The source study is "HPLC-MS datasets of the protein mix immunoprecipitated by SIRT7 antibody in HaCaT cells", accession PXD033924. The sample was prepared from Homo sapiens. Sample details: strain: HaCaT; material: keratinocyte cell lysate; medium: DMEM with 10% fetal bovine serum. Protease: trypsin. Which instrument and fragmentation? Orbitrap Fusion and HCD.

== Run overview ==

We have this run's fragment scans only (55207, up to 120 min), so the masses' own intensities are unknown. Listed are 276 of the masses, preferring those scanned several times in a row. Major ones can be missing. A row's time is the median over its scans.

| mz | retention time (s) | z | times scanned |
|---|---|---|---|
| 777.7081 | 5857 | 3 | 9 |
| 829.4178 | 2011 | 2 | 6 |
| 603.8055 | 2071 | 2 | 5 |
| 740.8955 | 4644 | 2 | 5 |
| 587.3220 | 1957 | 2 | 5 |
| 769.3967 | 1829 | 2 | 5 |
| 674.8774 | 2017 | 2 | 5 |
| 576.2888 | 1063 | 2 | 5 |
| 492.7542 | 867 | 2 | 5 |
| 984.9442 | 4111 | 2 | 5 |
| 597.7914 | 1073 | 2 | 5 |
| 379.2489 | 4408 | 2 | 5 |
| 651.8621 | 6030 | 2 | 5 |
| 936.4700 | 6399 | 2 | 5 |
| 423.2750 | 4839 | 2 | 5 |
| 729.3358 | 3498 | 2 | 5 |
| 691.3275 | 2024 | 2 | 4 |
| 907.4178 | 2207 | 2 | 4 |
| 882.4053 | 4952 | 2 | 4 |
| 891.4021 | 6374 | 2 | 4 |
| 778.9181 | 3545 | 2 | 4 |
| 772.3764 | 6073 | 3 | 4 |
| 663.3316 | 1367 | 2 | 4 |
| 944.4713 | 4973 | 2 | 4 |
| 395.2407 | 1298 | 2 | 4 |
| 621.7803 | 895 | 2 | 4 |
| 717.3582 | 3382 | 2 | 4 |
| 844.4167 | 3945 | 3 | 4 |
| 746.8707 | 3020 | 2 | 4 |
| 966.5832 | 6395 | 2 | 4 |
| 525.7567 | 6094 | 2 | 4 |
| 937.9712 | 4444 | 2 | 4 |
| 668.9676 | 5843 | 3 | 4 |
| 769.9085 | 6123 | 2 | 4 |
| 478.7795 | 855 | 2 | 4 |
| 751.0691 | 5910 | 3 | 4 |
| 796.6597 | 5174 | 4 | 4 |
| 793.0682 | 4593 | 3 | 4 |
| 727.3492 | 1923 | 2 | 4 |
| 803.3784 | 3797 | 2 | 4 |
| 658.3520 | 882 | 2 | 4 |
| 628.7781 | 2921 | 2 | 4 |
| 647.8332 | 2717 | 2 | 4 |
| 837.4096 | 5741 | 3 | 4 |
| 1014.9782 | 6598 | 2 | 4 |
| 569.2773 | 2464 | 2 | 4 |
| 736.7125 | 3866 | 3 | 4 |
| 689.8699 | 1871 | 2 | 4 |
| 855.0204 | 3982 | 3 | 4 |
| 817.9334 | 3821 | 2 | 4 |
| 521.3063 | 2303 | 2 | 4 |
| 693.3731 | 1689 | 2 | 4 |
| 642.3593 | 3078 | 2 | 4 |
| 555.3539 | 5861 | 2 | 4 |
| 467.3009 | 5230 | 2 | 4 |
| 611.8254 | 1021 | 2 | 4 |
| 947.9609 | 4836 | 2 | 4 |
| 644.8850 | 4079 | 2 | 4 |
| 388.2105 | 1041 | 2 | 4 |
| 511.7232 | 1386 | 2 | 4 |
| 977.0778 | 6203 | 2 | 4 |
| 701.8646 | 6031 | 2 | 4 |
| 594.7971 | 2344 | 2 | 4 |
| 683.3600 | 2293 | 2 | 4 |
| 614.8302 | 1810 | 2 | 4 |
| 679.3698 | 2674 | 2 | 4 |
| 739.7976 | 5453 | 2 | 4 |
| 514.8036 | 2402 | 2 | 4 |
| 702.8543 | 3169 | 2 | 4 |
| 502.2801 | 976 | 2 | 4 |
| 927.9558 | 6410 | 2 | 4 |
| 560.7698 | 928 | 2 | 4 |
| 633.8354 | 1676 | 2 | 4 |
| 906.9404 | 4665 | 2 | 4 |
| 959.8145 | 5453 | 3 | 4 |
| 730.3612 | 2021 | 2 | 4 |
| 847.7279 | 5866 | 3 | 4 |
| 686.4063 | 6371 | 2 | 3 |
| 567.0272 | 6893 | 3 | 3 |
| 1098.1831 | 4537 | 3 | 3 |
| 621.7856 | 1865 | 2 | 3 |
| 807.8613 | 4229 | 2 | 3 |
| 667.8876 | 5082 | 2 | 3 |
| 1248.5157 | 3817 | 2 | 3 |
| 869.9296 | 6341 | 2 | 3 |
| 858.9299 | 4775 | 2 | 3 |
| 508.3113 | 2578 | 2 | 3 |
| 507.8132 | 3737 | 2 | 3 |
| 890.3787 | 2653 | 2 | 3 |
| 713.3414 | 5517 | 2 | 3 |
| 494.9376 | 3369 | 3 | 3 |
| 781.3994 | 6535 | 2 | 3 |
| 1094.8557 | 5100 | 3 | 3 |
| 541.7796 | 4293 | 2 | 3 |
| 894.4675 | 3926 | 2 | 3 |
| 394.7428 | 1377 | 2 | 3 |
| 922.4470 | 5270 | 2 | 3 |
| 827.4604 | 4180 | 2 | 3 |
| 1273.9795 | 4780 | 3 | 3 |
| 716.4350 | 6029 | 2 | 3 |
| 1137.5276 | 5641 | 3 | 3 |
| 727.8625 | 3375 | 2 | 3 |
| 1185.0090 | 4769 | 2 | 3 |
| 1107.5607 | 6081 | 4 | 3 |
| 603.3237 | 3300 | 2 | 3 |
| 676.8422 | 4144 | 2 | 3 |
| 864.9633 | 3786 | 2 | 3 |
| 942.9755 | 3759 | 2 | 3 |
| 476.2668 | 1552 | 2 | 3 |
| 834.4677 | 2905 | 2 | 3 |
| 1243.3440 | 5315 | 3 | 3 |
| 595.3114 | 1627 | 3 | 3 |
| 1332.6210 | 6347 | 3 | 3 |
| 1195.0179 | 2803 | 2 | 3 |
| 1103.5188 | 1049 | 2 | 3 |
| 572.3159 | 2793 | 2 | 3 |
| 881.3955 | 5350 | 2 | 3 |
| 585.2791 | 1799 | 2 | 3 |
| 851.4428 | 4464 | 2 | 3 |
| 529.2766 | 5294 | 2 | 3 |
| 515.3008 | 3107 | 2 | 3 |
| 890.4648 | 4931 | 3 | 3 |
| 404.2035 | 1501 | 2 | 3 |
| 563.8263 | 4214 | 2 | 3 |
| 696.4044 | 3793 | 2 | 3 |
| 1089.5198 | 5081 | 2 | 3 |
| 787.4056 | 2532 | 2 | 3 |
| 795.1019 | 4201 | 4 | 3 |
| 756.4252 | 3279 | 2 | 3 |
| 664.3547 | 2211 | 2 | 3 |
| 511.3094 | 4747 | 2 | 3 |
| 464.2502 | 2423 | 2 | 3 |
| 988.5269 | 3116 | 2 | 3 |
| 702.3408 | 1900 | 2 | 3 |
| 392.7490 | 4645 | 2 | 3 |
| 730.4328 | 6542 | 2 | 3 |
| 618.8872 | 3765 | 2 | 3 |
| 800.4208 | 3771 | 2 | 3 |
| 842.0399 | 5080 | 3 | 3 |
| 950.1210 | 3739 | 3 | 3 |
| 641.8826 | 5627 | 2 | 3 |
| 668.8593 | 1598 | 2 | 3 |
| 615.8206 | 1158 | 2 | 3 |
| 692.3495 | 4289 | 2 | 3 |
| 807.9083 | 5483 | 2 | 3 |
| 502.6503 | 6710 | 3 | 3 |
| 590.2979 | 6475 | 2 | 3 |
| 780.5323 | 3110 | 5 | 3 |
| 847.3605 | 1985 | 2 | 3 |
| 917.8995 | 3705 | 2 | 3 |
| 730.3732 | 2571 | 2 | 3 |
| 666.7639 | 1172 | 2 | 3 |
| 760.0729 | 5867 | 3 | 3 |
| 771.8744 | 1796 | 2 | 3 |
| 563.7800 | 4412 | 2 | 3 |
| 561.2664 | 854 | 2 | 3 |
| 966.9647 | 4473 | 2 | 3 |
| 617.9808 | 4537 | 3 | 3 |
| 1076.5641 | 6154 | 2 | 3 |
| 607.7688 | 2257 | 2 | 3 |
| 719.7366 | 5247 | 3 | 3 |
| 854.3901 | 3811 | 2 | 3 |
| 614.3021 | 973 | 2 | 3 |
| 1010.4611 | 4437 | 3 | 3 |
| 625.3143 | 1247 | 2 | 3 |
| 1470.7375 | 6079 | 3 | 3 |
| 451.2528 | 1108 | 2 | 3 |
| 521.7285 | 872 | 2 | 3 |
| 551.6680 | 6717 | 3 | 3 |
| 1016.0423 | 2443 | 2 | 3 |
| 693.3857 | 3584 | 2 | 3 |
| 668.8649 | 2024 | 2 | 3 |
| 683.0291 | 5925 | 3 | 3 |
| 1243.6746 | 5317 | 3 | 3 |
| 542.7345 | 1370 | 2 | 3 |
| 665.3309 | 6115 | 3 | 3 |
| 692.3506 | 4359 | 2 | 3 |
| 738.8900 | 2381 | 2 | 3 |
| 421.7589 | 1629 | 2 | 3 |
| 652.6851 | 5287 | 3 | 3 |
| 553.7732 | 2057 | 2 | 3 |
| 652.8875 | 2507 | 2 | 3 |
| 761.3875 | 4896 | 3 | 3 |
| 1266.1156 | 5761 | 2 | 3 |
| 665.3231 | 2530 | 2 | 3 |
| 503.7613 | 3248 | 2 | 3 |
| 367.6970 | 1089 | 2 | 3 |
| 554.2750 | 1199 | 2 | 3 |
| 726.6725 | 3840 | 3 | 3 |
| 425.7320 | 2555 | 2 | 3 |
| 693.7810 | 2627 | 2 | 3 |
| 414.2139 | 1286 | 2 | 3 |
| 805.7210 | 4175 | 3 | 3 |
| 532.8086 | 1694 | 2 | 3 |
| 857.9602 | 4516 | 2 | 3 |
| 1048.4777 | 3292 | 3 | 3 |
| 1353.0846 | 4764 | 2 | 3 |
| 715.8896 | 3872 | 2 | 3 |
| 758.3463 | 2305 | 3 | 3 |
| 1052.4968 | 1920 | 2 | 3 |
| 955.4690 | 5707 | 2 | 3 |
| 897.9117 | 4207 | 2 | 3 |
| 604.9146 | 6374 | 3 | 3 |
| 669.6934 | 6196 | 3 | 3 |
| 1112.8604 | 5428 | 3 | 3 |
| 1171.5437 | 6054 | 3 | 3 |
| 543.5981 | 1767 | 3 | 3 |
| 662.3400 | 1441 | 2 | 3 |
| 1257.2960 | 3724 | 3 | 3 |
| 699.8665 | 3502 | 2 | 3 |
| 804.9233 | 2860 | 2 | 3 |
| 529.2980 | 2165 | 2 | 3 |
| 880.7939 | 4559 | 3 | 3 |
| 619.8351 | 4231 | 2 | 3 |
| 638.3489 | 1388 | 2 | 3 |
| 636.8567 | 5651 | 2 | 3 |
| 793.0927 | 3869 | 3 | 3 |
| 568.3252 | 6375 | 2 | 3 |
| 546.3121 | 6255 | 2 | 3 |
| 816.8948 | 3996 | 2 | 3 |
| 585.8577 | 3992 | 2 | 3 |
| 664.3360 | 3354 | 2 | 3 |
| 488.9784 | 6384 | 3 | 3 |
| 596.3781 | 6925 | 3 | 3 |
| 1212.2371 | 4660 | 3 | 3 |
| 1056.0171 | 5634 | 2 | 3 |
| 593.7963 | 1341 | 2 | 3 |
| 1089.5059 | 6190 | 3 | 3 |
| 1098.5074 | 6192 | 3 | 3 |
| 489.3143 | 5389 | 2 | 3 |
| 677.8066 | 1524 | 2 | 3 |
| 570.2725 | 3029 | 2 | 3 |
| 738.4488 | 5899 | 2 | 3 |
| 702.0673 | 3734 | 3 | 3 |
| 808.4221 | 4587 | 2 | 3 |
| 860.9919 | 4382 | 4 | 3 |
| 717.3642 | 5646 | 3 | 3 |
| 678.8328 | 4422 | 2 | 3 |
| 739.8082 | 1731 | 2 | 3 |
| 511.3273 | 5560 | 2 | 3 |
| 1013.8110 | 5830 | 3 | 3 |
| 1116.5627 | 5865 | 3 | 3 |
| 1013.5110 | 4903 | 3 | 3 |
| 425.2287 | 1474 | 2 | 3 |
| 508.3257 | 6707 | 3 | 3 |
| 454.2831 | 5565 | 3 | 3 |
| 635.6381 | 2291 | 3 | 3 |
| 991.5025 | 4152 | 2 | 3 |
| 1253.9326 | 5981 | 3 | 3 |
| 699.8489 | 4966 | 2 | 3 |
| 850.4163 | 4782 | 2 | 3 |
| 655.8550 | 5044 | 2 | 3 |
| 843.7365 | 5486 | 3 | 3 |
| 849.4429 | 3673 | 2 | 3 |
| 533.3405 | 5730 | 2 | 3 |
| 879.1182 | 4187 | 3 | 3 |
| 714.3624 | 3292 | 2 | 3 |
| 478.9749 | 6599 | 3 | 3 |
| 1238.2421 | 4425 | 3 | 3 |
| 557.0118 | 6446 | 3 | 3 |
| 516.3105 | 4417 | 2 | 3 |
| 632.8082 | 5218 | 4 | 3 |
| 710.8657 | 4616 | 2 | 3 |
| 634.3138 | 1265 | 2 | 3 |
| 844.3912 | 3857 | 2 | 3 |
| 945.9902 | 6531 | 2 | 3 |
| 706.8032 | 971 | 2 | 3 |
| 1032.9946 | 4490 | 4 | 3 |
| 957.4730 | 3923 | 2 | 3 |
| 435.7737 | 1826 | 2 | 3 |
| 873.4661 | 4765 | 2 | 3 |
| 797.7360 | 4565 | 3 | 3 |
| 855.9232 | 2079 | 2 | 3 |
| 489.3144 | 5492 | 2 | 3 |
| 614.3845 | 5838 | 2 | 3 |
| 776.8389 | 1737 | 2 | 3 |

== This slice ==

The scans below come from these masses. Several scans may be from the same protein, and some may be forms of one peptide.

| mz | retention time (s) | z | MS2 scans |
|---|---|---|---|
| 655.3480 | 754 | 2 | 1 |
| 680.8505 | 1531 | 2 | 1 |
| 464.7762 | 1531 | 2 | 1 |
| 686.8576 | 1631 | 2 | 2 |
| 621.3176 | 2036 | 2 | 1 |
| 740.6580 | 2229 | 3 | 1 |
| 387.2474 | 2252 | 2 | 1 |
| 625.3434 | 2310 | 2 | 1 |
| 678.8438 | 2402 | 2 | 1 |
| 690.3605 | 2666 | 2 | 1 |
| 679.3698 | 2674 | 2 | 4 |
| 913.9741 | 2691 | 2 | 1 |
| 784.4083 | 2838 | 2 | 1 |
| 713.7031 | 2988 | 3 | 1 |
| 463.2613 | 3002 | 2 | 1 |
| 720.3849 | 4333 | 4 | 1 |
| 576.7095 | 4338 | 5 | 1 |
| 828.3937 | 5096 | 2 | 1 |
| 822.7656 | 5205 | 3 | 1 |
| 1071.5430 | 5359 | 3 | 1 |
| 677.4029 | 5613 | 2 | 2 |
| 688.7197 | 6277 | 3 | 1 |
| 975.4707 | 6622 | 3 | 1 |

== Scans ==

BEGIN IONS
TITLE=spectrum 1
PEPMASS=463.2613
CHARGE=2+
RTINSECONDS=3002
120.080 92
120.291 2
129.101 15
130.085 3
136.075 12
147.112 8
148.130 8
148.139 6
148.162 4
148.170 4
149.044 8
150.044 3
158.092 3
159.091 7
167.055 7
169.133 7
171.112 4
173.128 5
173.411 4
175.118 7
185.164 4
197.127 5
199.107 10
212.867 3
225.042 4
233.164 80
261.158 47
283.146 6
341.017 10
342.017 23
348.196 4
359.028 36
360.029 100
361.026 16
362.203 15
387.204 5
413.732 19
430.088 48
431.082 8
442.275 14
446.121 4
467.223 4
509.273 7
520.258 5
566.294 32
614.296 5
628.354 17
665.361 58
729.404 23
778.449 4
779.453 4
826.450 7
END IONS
Likeliest peptide: FLVGFTNK, 99%
From: Translocon-associated protein subunit alpha (SSR1, P43307)
Explained peaks:
- immonium F, 120.08
- a2, 233.16
- b6, 665.36
- b2, 261.16
- y5, 566.29
- y1-H2O, 129.10
- y3, 362.20
- y1, 147.11
- y4, 509.27
- y7, 778.45
- y1-NH3, 130.09

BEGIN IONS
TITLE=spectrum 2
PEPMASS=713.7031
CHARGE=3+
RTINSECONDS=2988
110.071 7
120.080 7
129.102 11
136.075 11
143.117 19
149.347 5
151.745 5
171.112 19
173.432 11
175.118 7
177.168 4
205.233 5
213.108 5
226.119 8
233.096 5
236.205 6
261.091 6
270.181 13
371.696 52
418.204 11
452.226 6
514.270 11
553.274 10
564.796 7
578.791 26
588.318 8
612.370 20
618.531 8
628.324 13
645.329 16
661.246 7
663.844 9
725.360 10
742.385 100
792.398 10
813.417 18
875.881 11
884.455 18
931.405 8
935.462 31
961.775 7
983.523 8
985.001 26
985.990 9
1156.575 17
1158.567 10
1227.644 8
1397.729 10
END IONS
Likeliest peptide: AVVSQAWREEVAAPGAVGGER, 99%
From: Protein FAM83H (FAM83H, Q6ZRV2)
Explained peaks:
- b7, 742.39
- y8++, 371.70
- y18++, 935.46
- y19++, 985.00
- b10++, 578.79
- a2, 143.12
- b2, 171.11
- y10, 884.46
- y9, 813.42
- b10, 1156.58
- y7, 645.33
- b3, 270.18
- b11++, 628.32
- y4, 418.20
- b9++, 514.27
- b7-NH3, 725.36
- b13, 1397.73
- y15++, 792.40
- b12++, 663.84
- y6, 588.32
- internal-APG, 226.12
- y11, 983.52
- y1, 175.12

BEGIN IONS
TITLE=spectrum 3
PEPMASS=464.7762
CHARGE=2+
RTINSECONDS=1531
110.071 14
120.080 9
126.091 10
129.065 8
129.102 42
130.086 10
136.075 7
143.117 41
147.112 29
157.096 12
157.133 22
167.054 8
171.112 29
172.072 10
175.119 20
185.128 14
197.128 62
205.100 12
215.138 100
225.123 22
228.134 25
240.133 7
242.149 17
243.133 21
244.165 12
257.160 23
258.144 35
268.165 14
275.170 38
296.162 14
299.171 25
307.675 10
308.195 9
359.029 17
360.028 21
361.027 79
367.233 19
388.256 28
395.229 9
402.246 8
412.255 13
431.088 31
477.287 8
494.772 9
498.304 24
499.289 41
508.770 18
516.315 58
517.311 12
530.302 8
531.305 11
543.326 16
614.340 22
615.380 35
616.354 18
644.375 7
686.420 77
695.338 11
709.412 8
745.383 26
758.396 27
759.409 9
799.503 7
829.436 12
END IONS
Likeliest peptide: ELAVQIQK, 99%
From: Eukaryotic initiation factor 4A-III (EIF4A3, P38919)
Explained peaks:
- a2, 215.14
- y6, 686.42
- y4, 516.32
- y1-H2O, 129.10
- y4-NH3, 499.29
- y2, 275.17
- y5, 615.38
- y2-NH3, 258.14
- y1, 147.11
- y3, 388.26
- internal-AVQ, 299.17
- y4-H2O, 498.30
- y2-H2O, 257.16
- b2-H2O, 225.12
- b2, 243.13
- b3-H2O, 296.16
- internal-LAVQ, 412.26
- y1-NH3, 130.09
- y5++, 308.20
- b4-H2O, 395.23
- y7, 799.50

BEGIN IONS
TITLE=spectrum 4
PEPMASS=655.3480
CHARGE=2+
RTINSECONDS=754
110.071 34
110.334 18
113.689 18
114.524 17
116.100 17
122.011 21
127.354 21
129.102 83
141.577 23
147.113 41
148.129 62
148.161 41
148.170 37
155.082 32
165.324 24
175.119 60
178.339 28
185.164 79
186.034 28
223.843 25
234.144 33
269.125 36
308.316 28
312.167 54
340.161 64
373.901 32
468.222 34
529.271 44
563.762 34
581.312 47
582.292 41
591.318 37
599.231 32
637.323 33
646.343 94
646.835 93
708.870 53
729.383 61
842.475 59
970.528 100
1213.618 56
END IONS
Likeliest peptide: PGGGAGAITVASHSK, 99%
From: Protein FAM83H (FAM83H, Q6ZRV2)
Explained peaks:
- y10, 970.53
- precursor-H2O++, 646.34
- precursor-NH3++, 646.84
- y1-H2O, 129.10
- b5, 340.16
- y7, 729.38
- y8, 842.48
- a5, 312.17
- b8, 581.31
- y5, 529.27
- y1, 147.11
- b14++, 582.29
- b4, 269.13
- immonium H, 110.07
- b7, 468.22
- y2, 234.14
- b2, 155.08

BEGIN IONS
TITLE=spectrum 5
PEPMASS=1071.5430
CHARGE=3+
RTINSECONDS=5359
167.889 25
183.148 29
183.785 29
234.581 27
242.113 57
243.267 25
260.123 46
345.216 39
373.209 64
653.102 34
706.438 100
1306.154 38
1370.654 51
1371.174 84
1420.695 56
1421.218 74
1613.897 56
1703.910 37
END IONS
Likeliest peptide: TTGIVLDSGDGVTHNVPIYEGYALPHAIM[+15.9949]R, 60%
From: Actin, alpha cardiac muscle 1 (ACTC1, P68032) (or a close relative), if the peptide is right
Explained peaks:
- y25++, 1371.17
- b4, 373.21
- b3-H2O, 242.11
- y26++, 1420.70
- b3, 260.12

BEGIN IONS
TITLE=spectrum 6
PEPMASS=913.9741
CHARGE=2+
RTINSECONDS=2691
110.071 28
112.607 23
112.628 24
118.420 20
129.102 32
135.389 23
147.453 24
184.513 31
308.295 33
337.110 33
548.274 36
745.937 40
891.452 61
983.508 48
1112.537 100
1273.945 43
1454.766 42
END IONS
Likeliest peptide: MLQTLKELEAHSAEAR, 60%
From: Myb-binding protein 1A (MYBBP1A, Q9BQG0), if the peptide is right
Explained peaks:
- y10, 1112.54
- y9, 983.51
- y13, 1454.77
- immonium H, 110.07

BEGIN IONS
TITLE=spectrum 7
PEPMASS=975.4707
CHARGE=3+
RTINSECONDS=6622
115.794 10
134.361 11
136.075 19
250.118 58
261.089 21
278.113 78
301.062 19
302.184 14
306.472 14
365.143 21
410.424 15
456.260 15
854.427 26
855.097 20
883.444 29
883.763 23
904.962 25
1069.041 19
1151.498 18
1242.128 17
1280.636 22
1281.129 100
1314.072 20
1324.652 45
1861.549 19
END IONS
Likeliest peptide: unidentified

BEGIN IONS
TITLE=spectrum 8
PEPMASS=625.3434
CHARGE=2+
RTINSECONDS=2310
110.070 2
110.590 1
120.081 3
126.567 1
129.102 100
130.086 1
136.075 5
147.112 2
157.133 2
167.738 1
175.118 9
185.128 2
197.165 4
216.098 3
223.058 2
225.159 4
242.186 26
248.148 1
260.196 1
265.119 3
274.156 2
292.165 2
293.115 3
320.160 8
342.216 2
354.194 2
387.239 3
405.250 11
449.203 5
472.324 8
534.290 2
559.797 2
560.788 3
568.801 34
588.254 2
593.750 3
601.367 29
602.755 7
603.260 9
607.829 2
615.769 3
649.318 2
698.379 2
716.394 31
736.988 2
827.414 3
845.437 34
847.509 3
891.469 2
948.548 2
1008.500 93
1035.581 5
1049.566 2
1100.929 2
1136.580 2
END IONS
Likeliest peptide: LKYEN[+0.9840]ELALR, 99%
From: Keratin, type I cytoskeletal 15 (KRT15, P19012) (or a close relative)
Explained peaks:
- y8, 1008.50
- y9++, 568.80
- y7, 845.44
- y6, 716.39
- y5, 601.37
- b2, 242.19
- b3, 405.25
- y1, 175.12
- y4, 472.32
- immonium Y, 136.08
- b2-NH3, 225.16
- b3-H2O, 387.24
- internal-YE, 293.12
- internal-YE-CO, 265.12
- y9-H2O++, 559.80
- y3-NH3, 342.22
- internal-KY, 292.17
- b5, 649.32
- y6-H2O, 698.38
- internal-LA-CO, 157.13
- b4, 534.29
- internal-LA, 185.13

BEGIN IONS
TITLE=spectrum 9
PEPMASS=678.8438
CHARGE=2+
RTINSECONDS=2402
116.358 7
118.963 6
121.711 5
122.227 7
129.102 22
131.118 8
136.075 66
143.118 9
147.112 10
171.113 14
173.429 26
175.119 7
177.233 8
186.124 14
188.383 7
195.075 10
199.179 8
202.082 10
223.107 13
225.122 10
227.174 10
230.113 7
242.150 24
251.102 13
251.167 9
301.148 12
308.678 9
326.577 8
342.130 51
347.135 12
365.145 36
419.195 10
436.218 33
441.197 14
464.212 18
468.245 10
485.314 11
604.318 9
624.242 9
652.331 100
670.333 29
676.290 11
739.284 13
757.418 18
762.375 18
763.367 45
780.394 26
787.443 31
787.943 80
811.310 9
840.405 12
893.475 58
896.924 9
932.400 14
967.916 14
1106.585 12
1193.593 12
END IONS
Likeliest peptide: YSNVIQPSSFSK, 99%
From: Nucleoporin NUP42 (NUP42, O15504)
Explained peaks:
- y6, 652.33
- immonium Y, 136.08
- y8, 893.48
- y7-NH3, 763.37
- b3, 365.15
- a4, 436.22
- precursor-NH3++, 670.33
- y7, 780.39
- internal-IQ, 242.15
- y1-H2O, 129.10
- y7-H2O, 762.38
- b4, 464.21
- a2, 223.11
- b2, 251.10
- internal-SNV, 301.15
- y10, 1106.59
- b3-H2O, 347.14
- y4, 468.25
- internal-SN, 202.08
- internal-PSSF, 419.20
- y1, 147.11

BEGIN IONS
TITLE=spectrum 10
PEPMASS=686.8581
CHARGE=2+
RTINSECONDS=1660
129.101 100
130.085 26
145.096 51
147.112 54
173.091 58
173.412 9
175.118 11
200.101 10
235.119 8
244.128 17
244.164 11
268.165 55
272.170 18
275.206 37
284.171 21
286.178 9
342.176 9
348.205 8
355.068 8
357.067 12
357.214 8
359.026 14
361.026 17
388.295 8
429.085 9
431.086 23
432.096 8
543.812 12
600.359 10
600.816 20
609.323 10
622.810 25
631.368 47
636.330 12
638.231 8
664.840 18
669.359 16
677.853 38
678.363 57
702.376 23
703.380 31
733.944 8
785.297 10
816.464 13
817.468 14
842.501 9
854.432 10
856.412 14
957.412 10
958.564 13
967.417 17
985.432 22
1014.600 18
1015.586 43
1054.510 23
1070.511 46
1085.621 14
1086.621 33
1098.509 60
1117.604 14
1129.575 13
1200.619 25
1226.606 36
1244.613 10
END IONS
Likeliest peptide: TAAENEFVTLKK and a sodium ion in place of a proton (+21.982 Da), position not fixed by the fragments, 90%
From: Keratin, type II cytoskeletal 6A (KRT6A, P02538) (or a close relative)
Explained peaks:
- y1-H2O, 129.10
- b10, 1098.51
- b2, 173.09
- y1, 147.11
- a2, 145.10
- a10, 1070.51
- precursor-H2O++, 677.85
- y2, 275.21
- b11, 1226.61
- y1-NH3, 130.09
- y10, 1200.62
- b9, 985.43
- y10++, 600.82
- b3, 244.13
- b9-H2O, 967.42
- y9, 1129.58
- y11++, 636.33
- b7, 785.30
- b6, 638.23
- y3, 388.30

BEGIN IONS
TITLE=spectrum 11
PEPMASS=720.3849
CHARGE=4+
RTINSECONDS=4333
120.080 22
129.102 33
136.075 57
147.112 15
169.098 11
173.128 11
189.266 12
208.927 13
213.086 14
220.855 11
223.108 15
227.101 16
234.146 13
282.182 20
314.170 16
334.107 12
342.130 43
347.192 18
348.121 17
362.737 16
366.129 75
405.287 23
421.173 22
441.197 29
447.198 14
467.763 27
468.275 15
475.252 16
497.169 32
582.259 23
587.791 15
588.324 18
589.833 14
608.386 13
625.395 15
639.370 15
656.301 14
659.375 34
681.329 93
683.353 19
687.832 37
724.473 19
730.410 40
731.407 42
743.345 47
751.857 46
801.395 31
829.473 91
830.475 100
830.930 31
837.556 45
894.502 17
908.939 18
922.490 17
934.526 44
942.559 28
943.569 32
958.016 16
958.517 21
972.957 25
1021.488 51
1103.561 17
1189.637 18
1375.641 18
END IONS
Likeliest peptide: KKPALVSIPEDVVQAEAGGMHTVC[+71.0371]LSK, 90%
From: Regulator of chromosome condensation (RCC1, P18754)
Explained peaks:
- y19+++, 681.33
- y19++, 1021.49
- y14-NH3++, 743.35
- y14++, 751.86
- b8, 837.56
- internal-PED, 342.13
- y13++, 687.83
- b2++, 129.10
- y15++, 801.40
- internal-PEDV, 441.20
- y18++, 972.96
- internal-PAL, 282.18
- b7, 724.47
- b7++, 362.74
- internal-DVV, 314.17
- y11++, 587.79
- b12++, 639.37
- y1, 147.11
- b11++, 589.83
- y2, 234.15
Further peaks fit a co-eluting peptide: YSDMIVAAIQAEK/2 at m/z 719.87, with y3 347.19, b3 366.13, y4 475.25, b4 497.17, y6 659.38, y7 730.41, y8 829.47, y9 942.56

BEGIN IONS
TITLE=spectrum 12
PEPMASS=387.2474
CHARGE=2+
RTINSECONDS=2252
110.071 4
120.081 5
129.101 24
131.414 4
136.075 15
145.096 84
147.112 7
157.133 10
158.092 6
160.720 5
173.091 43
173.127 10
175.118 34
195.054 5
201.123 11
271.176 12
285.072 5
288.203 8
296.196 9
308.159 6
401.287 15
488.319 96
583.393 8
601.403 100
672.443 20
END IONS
Likeliest peptide: TAISLLR, 99%
From: Plakophilin-2 (PKP2, Q99959)
Explained peaks:
- y5, 601.40
- y4, 488.32
- a2, 145.10
- b2, 173.09
- y1, 175.12
- y6, 672.44
- y3, 401.29
- y2-NH3, 271.18
- internal-IS, 201.12
- internal-IS-CO, 173.13
- y2, 288.20
- y5-H2O, 583.39
- y1-NH3, 158.09

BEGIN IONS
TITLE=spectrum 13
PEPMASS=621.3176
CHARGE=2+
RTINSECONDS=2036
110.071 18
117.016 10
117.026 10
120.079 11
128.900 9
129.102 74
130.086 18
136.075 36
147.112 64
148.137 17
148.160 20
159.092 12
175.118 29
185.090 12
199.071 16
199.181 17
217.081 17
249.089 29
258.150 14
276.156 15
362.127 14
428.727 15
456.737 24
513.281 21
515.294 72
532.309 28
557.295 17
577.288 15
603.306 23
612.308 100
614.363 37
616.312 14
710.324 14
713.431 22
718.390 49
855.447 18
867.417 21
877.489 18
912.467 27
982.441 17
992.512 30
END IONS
Likeliest peptide: ESLGHWSQGLK, 99%
From: Aprataxin (APTX, Q7Z2E3)
Explained peaks:
- precursor-H2O++, 612.31
- y1-H2O, 129.10
- y1, 147.11
- y6, 718.39
- y5, 532.31
- y8, 912.47
- y8++, 456.74
- y9++, 513.28
- y7, 855.45
- y1-NH3, 130.09
- immonium H, 110.07
- b9, 982.44
- b2, 217.08
- b2-H2O, 199.07
- b6, 710.32
- immonium W, 159.09

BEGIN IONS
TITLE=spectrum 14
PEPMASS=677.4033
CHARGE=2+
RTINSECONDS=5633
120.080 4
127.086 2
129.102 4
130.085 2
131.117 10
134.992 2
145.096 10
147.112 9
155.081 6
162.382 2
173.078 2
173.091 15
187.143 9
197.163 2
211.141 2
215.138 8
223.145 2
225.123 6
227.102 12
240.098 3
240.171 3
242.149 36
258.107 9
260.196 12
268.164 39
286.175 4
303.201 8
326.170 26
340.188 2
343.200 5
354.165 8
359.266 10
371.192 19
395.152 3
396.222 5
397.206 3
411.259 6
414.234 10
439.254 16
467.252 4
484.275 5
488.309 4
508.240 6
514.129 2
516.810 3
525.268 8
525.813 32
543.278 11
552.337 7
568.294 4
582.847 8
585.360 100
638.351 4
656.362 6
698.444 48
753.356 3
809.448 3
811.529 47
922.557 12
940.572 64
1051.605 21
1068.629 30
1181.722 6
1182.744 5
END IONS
Likeliest peptide: ATLQEILPEVLK, 99%
From: Myb-binding protein 1A (MYBBP1A, Q9BQG0)
Explained peaks:
- y5, 585.36
- y8, 940.57
- y6, 698.44
- y7, 811.53
- b3-H2O, 268.16
- internal-LQ, 242.15
- y9-H2O++, 525.81
- y9, 1068.63
- internal-PEV, 326.17
- y9-NH3, 1051.61
- internal-LQE, 371.19
- internal-LPEV, 439.25
- b2, 173.09
- y8-H2O, 922.56
- y2, 260.20
- internal-PE, 227.10
- b5, 543.28
- y3, 359.27
- b4, 414.23
- a2, 145.10
- internal-QE, 258.11
- y1, 147.11
- internal-TL-CO, 187.14
- y10-NH3++, 582.85
- b5-H2O, 525.27
- internal-TL, 215.14
- b2-H2O, 155.08
- y10, 1181.72
- b6, 656.36
- internal-TLQ, 343.20
- internal-LQEI, 484.28
- b4-H2O, 396.22
- b6-H2O, 638.35
- b3, 286.18
- y1-H2O, 129.10
- y4, 488.31
- b4-NH3, 397.21
- internal-QE-H2O, 240.10
- y1-NH3, 130.09
- internal-LPE, 340.19

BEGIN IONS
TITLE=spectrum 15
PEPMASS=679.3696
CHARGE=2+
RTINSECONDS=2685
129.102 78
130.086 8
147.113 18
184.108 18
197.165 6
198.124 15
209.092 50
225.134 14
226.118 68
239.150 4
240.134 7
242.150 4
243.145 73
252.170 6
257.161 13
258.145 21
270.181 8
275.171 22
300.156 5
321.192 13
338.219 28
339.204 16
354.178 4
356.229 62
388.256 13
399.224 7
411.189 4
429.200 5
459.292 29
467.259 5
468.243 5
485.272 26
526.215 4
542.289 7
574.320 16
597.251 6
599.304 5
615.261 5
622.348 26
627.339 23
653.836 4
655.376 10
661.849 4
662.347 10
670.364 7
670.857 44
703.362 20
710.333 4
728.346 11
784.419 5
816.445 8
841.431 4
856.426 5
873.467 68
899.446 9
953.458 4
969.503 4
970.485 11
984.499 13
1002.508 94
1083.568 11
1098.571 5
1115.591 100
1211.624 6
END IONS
Likeliest peptide: NKLEGLEDALQK, 99%
From: Keratin, type II cytoskeletal 6A (KRT6A, P02538) (or a close relative)
Explained peaks:
- y10, 1115.59
- y9, 1002.51
- y1-H2O, 129.10
- b2, 243.15
- b2-NH3, 226.12
- y8, 873.47
- b3, 356.23
- precursor-NH3++, 670.86
- y4, 459.29
- b3-H2O, 338.22
- b4, 485.27
- y11++, 622.35
- y2, 275.17
- y2-NH3, 258.15
- y6, 703.36
- y1, 147.11
- y5, 574.32
- b3-NH3, 339.20
- b2-H2O, 225.13
- y3, 388.26
- y9-H2O, 984.50
- y2-H2O, 257.16
- b10, 1083.57
- b9, 970.49
- b6, 655.38
- b8, 899.45
- y1-NH3, 130.09
- y7, 816.45
- b5, 542.29
- precursor-H2O++, 670.36
- b11, 1211.62
- internal-EGLE, 429.20
- b4-NH3, 468.24
- internal-LEG, 300.16
- b4-H2O, 467.26
- b7, 784.42
- y10-NH3, 1098.57
- internal-LQ, 242.15
- b9-NH3, 953.46

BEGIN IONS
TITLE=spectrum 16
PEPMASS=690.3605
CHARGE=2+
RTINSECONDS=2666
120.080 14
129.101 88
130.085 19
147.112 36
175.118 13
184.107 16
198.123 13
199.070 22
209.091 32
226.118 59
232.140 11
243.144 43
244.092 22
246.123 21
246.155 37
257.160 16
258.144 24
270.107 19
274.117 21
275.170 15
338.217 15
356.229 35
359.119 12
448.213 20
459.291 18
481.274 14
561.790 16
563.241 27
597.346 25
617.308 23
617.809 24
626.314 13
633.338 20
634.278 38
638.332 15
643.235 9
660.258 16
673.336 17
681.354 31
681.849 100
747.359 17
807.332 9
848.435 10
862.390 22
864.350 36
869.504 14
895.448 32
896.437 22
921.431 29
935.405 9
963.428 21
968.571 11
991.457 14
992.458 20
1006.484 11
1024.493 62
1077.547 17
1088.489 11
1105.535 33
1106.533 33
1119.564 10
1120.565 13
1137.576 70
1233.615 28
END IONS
Compared with scan 15, this peptide measures about 21.98 Da heavier. The peaks in common include scan 15's b2, b3, y1, y2 and y4. Shifted by that mass: scan 15's b8 to 921.43, b9 to 992.46, b10 to 1105.54, b11 to 1233.62, y8 to 895.45.
Likeliest peptide: NKLEGLEDALQK plus a sodium ion in place of a proton (+21.982 Da), site not determined, 90%
From: Keratin, type II cytoskeletal 6A (KRT6A, P02538) (or a close relative)
Explained peaks:
- precursor-NH3++, 681.85
- y1-H2O, 129.10
- y10, 1137.58
- y9, 1024.49
- b2-NH3, 226.12
- b2, 243.14
- y1, 147.11
- b3, 356.23
- b10 M+1, 1106.53
- b10, 1105.54
- y8, 895.45
- precursor-H2O++, 681.35
- b8, 921.43
- b11, 1233.62
- y2-NH3, 258.14
- b11++ M+1, 617.81
- b11++, 617.31
- y11++, 633.34
- b9, 992.46
- y1-NH3, 130.09
- y4, 459.29
- a10, 1077.55
- y2-H2O, 257.16
- y2, 275.17
- b3-H2O, 338.22
- y10-H2O M+1, 1120.57
- y9-H2O, 1006.48
- y10-H2O, 1119.56

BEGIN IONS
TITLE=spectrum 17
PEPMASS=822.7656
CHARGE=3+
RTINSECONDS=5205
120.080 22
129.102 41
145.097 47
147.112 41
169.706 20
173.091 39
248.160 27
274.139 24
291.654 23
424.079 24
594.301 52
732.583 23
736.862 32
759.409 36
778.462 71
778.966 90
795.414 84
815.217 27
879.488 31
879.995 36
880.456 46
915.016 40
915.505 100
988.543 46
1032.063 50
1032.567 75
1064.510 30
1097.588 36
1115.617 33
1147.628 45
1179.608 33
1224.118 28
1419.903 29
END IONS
Likeliest peptide: TATESFASDPILYRPVAVALDTK picked at isotope +1, 40%
From: Pyruvate kinase PKM (PKM, P14618), if the peptide is right
Explained peaks:
- y14++ M+1, 778.97
- y19++ M+1, 1032.57
- y14++, 778.46
- y19++, 1032.06
- a2, 145.10
- y18++, 988.54
- y1-H2O, 129.10
- y1, 147.11
- y17++, 915.02
- b2, 173.09
- y16++ M+1, 880.00
- y16++, 879.49
- y2, 248.16
- b3, 274.14
- immonium F, 120.08

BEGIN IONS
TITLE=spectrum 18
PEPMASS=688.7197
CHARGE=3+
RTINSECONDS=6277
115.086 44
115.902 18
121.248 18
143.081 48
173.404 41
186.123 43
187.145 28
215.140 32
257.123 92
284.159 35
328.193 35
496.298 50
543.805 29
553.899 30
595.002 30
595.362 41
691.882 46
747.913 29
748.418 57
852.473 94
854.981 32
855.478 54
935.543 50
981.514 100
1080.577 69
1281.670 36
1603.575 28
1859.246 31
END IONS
Likeliest peptide: AANVTLLTSLVEGEAVHLAR, 90%
From: Transcription factor AP-2-alpha (TFAP2A, P05549) (or a close relative)
Explained peaks:
- y9, 981.51
- y8, 852.47
- b3, 257.12
- y10, 1080.58
- y16++ M+1, 855.48
- y4, 496.30
- b2, 143.08
- a2, 115.09
- y5, 595.36
- y16++, 854.98
- internal-TL, 215.14
- y14++, 747.91
- internal-TL-CO, 187.15

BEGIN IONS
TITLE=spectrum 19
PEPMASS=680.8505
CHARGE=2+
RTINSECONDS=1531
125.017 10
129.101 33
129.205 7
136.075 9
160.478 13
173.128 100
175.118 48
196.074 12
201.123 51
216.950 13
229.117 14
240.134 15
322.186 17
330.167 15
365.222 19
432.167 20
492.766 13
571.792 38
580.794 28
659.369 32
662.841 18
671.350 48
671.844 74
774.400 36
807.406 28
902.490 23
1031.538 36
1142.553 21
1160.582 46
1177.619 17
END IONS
Likeliest peptide: TVEEKDLEIER, 99%
From: Kinesin-like protein KIF22 (KIF22, Q14807)
Explained peaks:
- a2, 173.13
- precursor-H2O++, 671.84
- b2, 201.12
- y1, 175.12
- y9, 1160.58
- y9-H2O++, 571.79
- y6, 774.40
- y8, 1031.54
- y5, 659.37
- y9++, 580.79
- y7, 902.49
- y9-H2O, 1142.55
- b3, 330.17
- internal-VE, 229.12

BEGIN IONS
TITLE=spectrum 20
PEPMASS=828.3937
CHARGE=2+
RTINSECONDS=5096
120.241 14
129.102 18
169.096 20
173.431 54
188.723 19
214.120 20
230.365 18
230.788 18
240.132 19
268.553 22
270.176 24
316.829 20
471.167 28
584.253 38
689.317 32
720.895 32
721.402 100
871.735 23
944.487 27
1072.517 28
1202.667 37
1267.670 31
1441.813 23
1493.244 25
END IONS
Likeliest peptide: [-17.0265]-QC[+71.0371]ANLQAAIADAEQR, 90%
From: Keratin, type II cytoskeletal 6A (KRT6A, P02538) (or a close relative)
Explained peaks:
- b5, 584.25
- y6, 689.32
- y10, 1072.52
- b4, 471.17
- y9, 944.49

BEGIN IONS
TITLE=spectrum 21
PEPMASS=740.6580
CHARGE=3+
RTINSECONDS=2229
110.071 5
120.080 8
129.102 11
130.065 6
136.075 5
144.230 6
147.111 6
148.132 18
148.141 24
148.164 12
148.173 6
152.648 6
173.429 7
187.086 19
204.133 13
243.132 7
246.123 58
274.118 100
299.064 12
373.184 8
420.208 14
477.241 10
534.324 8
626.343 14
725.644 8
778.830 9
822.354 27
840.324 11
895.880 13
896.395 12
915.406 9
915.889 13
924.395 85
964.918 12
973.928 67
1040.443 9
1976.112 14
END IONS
Likeliest peptide: SWVGFSGGQHHTVC[+71.0371]MDSEGK, 90%
From: Regulator of chromosome condensation (RCC1, P18754)
Explained peaks:
- b2, 274.12
- y17++, 924.40
- y18++, 973.93
- a2, 246.12
- y15++, 822.35
- y4, 420.21
- y16++, 895.88
- y2, 204.13
- y17-NH3++, 915.89
- y18-H2O++, 964.92
- y1-H2O, 129.10
- y7, 840.32
- y14++, 778.83
- y9, 1040.44
- b3, 373.18
- immonium F, 120.08
- y1, 147.11
- immonium H, 110.07

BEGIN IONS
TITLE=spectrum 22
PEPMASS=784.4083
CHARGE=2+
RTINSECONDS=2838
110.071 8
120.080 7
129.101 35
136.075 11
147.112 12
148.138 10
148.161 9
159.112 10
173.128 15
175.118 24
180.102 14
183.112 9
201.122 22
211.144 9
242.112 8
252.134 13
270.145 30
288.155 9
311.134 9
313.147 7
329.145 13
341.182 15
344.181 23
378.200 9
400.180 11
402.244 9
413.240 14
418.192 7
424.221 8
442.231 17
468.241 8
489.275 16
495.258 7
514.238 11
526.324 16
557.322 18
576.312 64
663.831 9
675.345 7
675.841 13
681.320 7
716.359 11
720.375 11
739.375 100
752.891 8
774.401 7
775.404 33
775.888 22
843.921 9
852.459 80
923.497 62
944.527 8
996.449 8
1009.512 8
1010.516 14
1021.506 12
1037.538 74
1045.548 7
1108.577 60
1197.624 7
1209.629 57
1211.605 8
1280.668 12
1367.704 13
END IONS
Likeliest peptide: LSSATANALYSSNLR, 99%
From: Protein FAM83H (FAM83H, Q6ZRV2)
Explained peaks:
- y6, 739.38
- y7, 852.46
- y9, 1037.54
- y5, 576.31
- y8, 923.50
- y10, 1108.58
- y11, 1209.63
- precursor-H2O++, 775.40
- b3-H2O, 270.15
- y1, 175.12
- precursor-NH3++, 775.89
- b2, 201.12
- b5-H2O, 442.23
- y4, 489.28
- a2, 173.13
- b4-H2O, 341.18
- y13, 1367.70
- y13-NH3++, 675.84
- y12, 1280.67
- b8, 716.36
- immonium Y, 136.08
- y3, 402.24
- b3, 288.16
- b2-H2O, 183.11
- y13-H2O++, 675.35

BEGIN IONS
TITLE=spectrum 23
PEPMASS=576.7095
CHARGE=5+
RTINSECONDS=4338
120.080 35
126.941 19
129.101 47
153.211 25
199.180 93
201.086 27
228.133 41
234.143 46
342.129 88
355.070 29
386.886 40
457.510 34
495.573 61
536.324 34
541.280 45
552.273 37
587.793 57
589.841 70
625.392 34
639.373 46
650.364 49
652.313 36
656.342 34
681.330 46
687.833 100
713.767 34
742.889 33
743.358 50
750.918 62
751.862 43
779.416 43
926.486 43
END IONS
Likeliest peptide: KKPALVSIPEDVVQAEAGGMHTVC[+71.0371]LSK picked at isotope +1, 90%
From: Regulator of chromosome condensation (RCC1, P18754)
Explained peaks:
- y13++, 687.83
- internal-PED, 342.13
- b11++, 589.84
- y11++, 587.79
- y14-NH3++, 743.36
- b2++, 129.10
- y19+++, 681.33
- b12++, 639.37
- y2, 234.14
- y14++, 751.86
- y10++, 552.27
- y12++, 652.31

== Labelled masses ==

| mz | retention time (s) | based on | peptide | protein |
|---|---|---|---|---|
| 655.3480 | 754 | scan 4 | PGGGAGAITVASHSK | FAM83H |
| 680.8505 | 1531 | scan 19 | TVEEKDLEIER | KIF22 |
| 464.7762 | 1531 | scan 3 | ELAVQIQK | EIF4A3 |
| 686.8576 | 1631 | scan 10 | TAAENEFVTLKK with a sodium ion in place of a proton (+21.982 Da); the site is not settled | KRT6A (or a close relative) |
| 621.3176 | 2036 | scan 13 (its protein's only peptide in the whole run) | ESLGHWSQGLK | APTX (rests on one peptide) |
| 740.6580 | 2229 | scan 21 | SWVGFSGGQHHTVC[+71.0371]MDSEGK | RCC1 |
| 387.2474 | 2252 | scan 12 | TAISLLR | PKP2 |
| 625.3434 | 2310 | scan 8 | LKYEN[+0.9840]ELALR | KRT15 (or a close relative) |
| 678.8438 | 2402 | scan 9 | YSNVIQPSSFSK | NUP42 |
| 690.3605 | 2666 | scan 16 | NKLEGLEDALQK + a sodium ion in place of a proton (+21.982 Da) (site open) | KRT6A (or a close relative) |
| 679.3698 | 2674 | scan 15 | NKLEGLEDALQK | KRT6A (or a close relative) |
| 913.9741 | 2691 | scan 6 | MLQTLKELEAHSAEAR (uncertain) | MYBBP1A, if the peptide is right |
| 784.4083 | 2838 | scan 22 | LSSATANALYSSNLR | FAM83H |
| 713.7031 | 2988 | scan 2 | AVVSQAWREEVAAPGAVGGER | FAM83H |
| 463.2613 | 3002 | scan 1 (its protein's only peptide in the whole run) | FLVGFTNK | SSR1 (rests on one peptide) |
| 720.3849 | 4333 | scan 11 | KKPALVSIPEDVVQAEAGGMHTVC[+71.0371]LSK | RCC1 |
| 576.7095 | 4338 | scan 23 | KKPALVSIPEDVVQAEAGGMHTVC[+71.0371]LSK picked at isotope +1 | RCC1 |
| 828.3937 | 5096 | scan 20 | [-17.0265]-QC[+71.0371]ANLQAAIADAEQR | KRT6A (or a close relative) |
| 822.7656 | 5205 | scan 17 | TATESFASDPILYRPVAVALDTK picked at isotope +1 (only a guess) | PKM, if the peptide is right |
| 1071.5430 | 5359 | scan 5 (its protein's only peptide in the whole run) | TTGIVLDSGDGVTHNVPIYEGYALPHAIM[+15.9949]R (uncertain) | ACTC1 (or a close relative), if the peptide is right (rests on one peptide) |
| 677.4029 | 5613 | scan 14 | ATLQEILPEVLK | MYBBP1A |
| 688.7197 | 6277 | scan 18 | AANVTLLTSLVEGEAVHLAR | TFAP2A (or a close relative) |
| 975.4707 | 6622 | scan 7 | unknown | - |

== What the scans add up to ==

- Scans 2, 4 and 22: 3 peptides of Protein FAM83H (FAM83H, Q6ZRV2). These scans cover residues 748-783 and 1023-1037 of its 1179 residues.
- Scans 10, 15, 16 and 20: 3 peptides of Keratin, type II cytoskeletal 6A (KRT6A, P02538). These scans cover residues 261-272, 401-415 and 425-436 of its 564 residues. Each could also come from a close relative.
- Scans 11, 21 and 23: 2 peptides of Regulator of chromosome condensation (RCC1, P18754). These scans cover residues 58-84 and 295-314 of its 421 residues.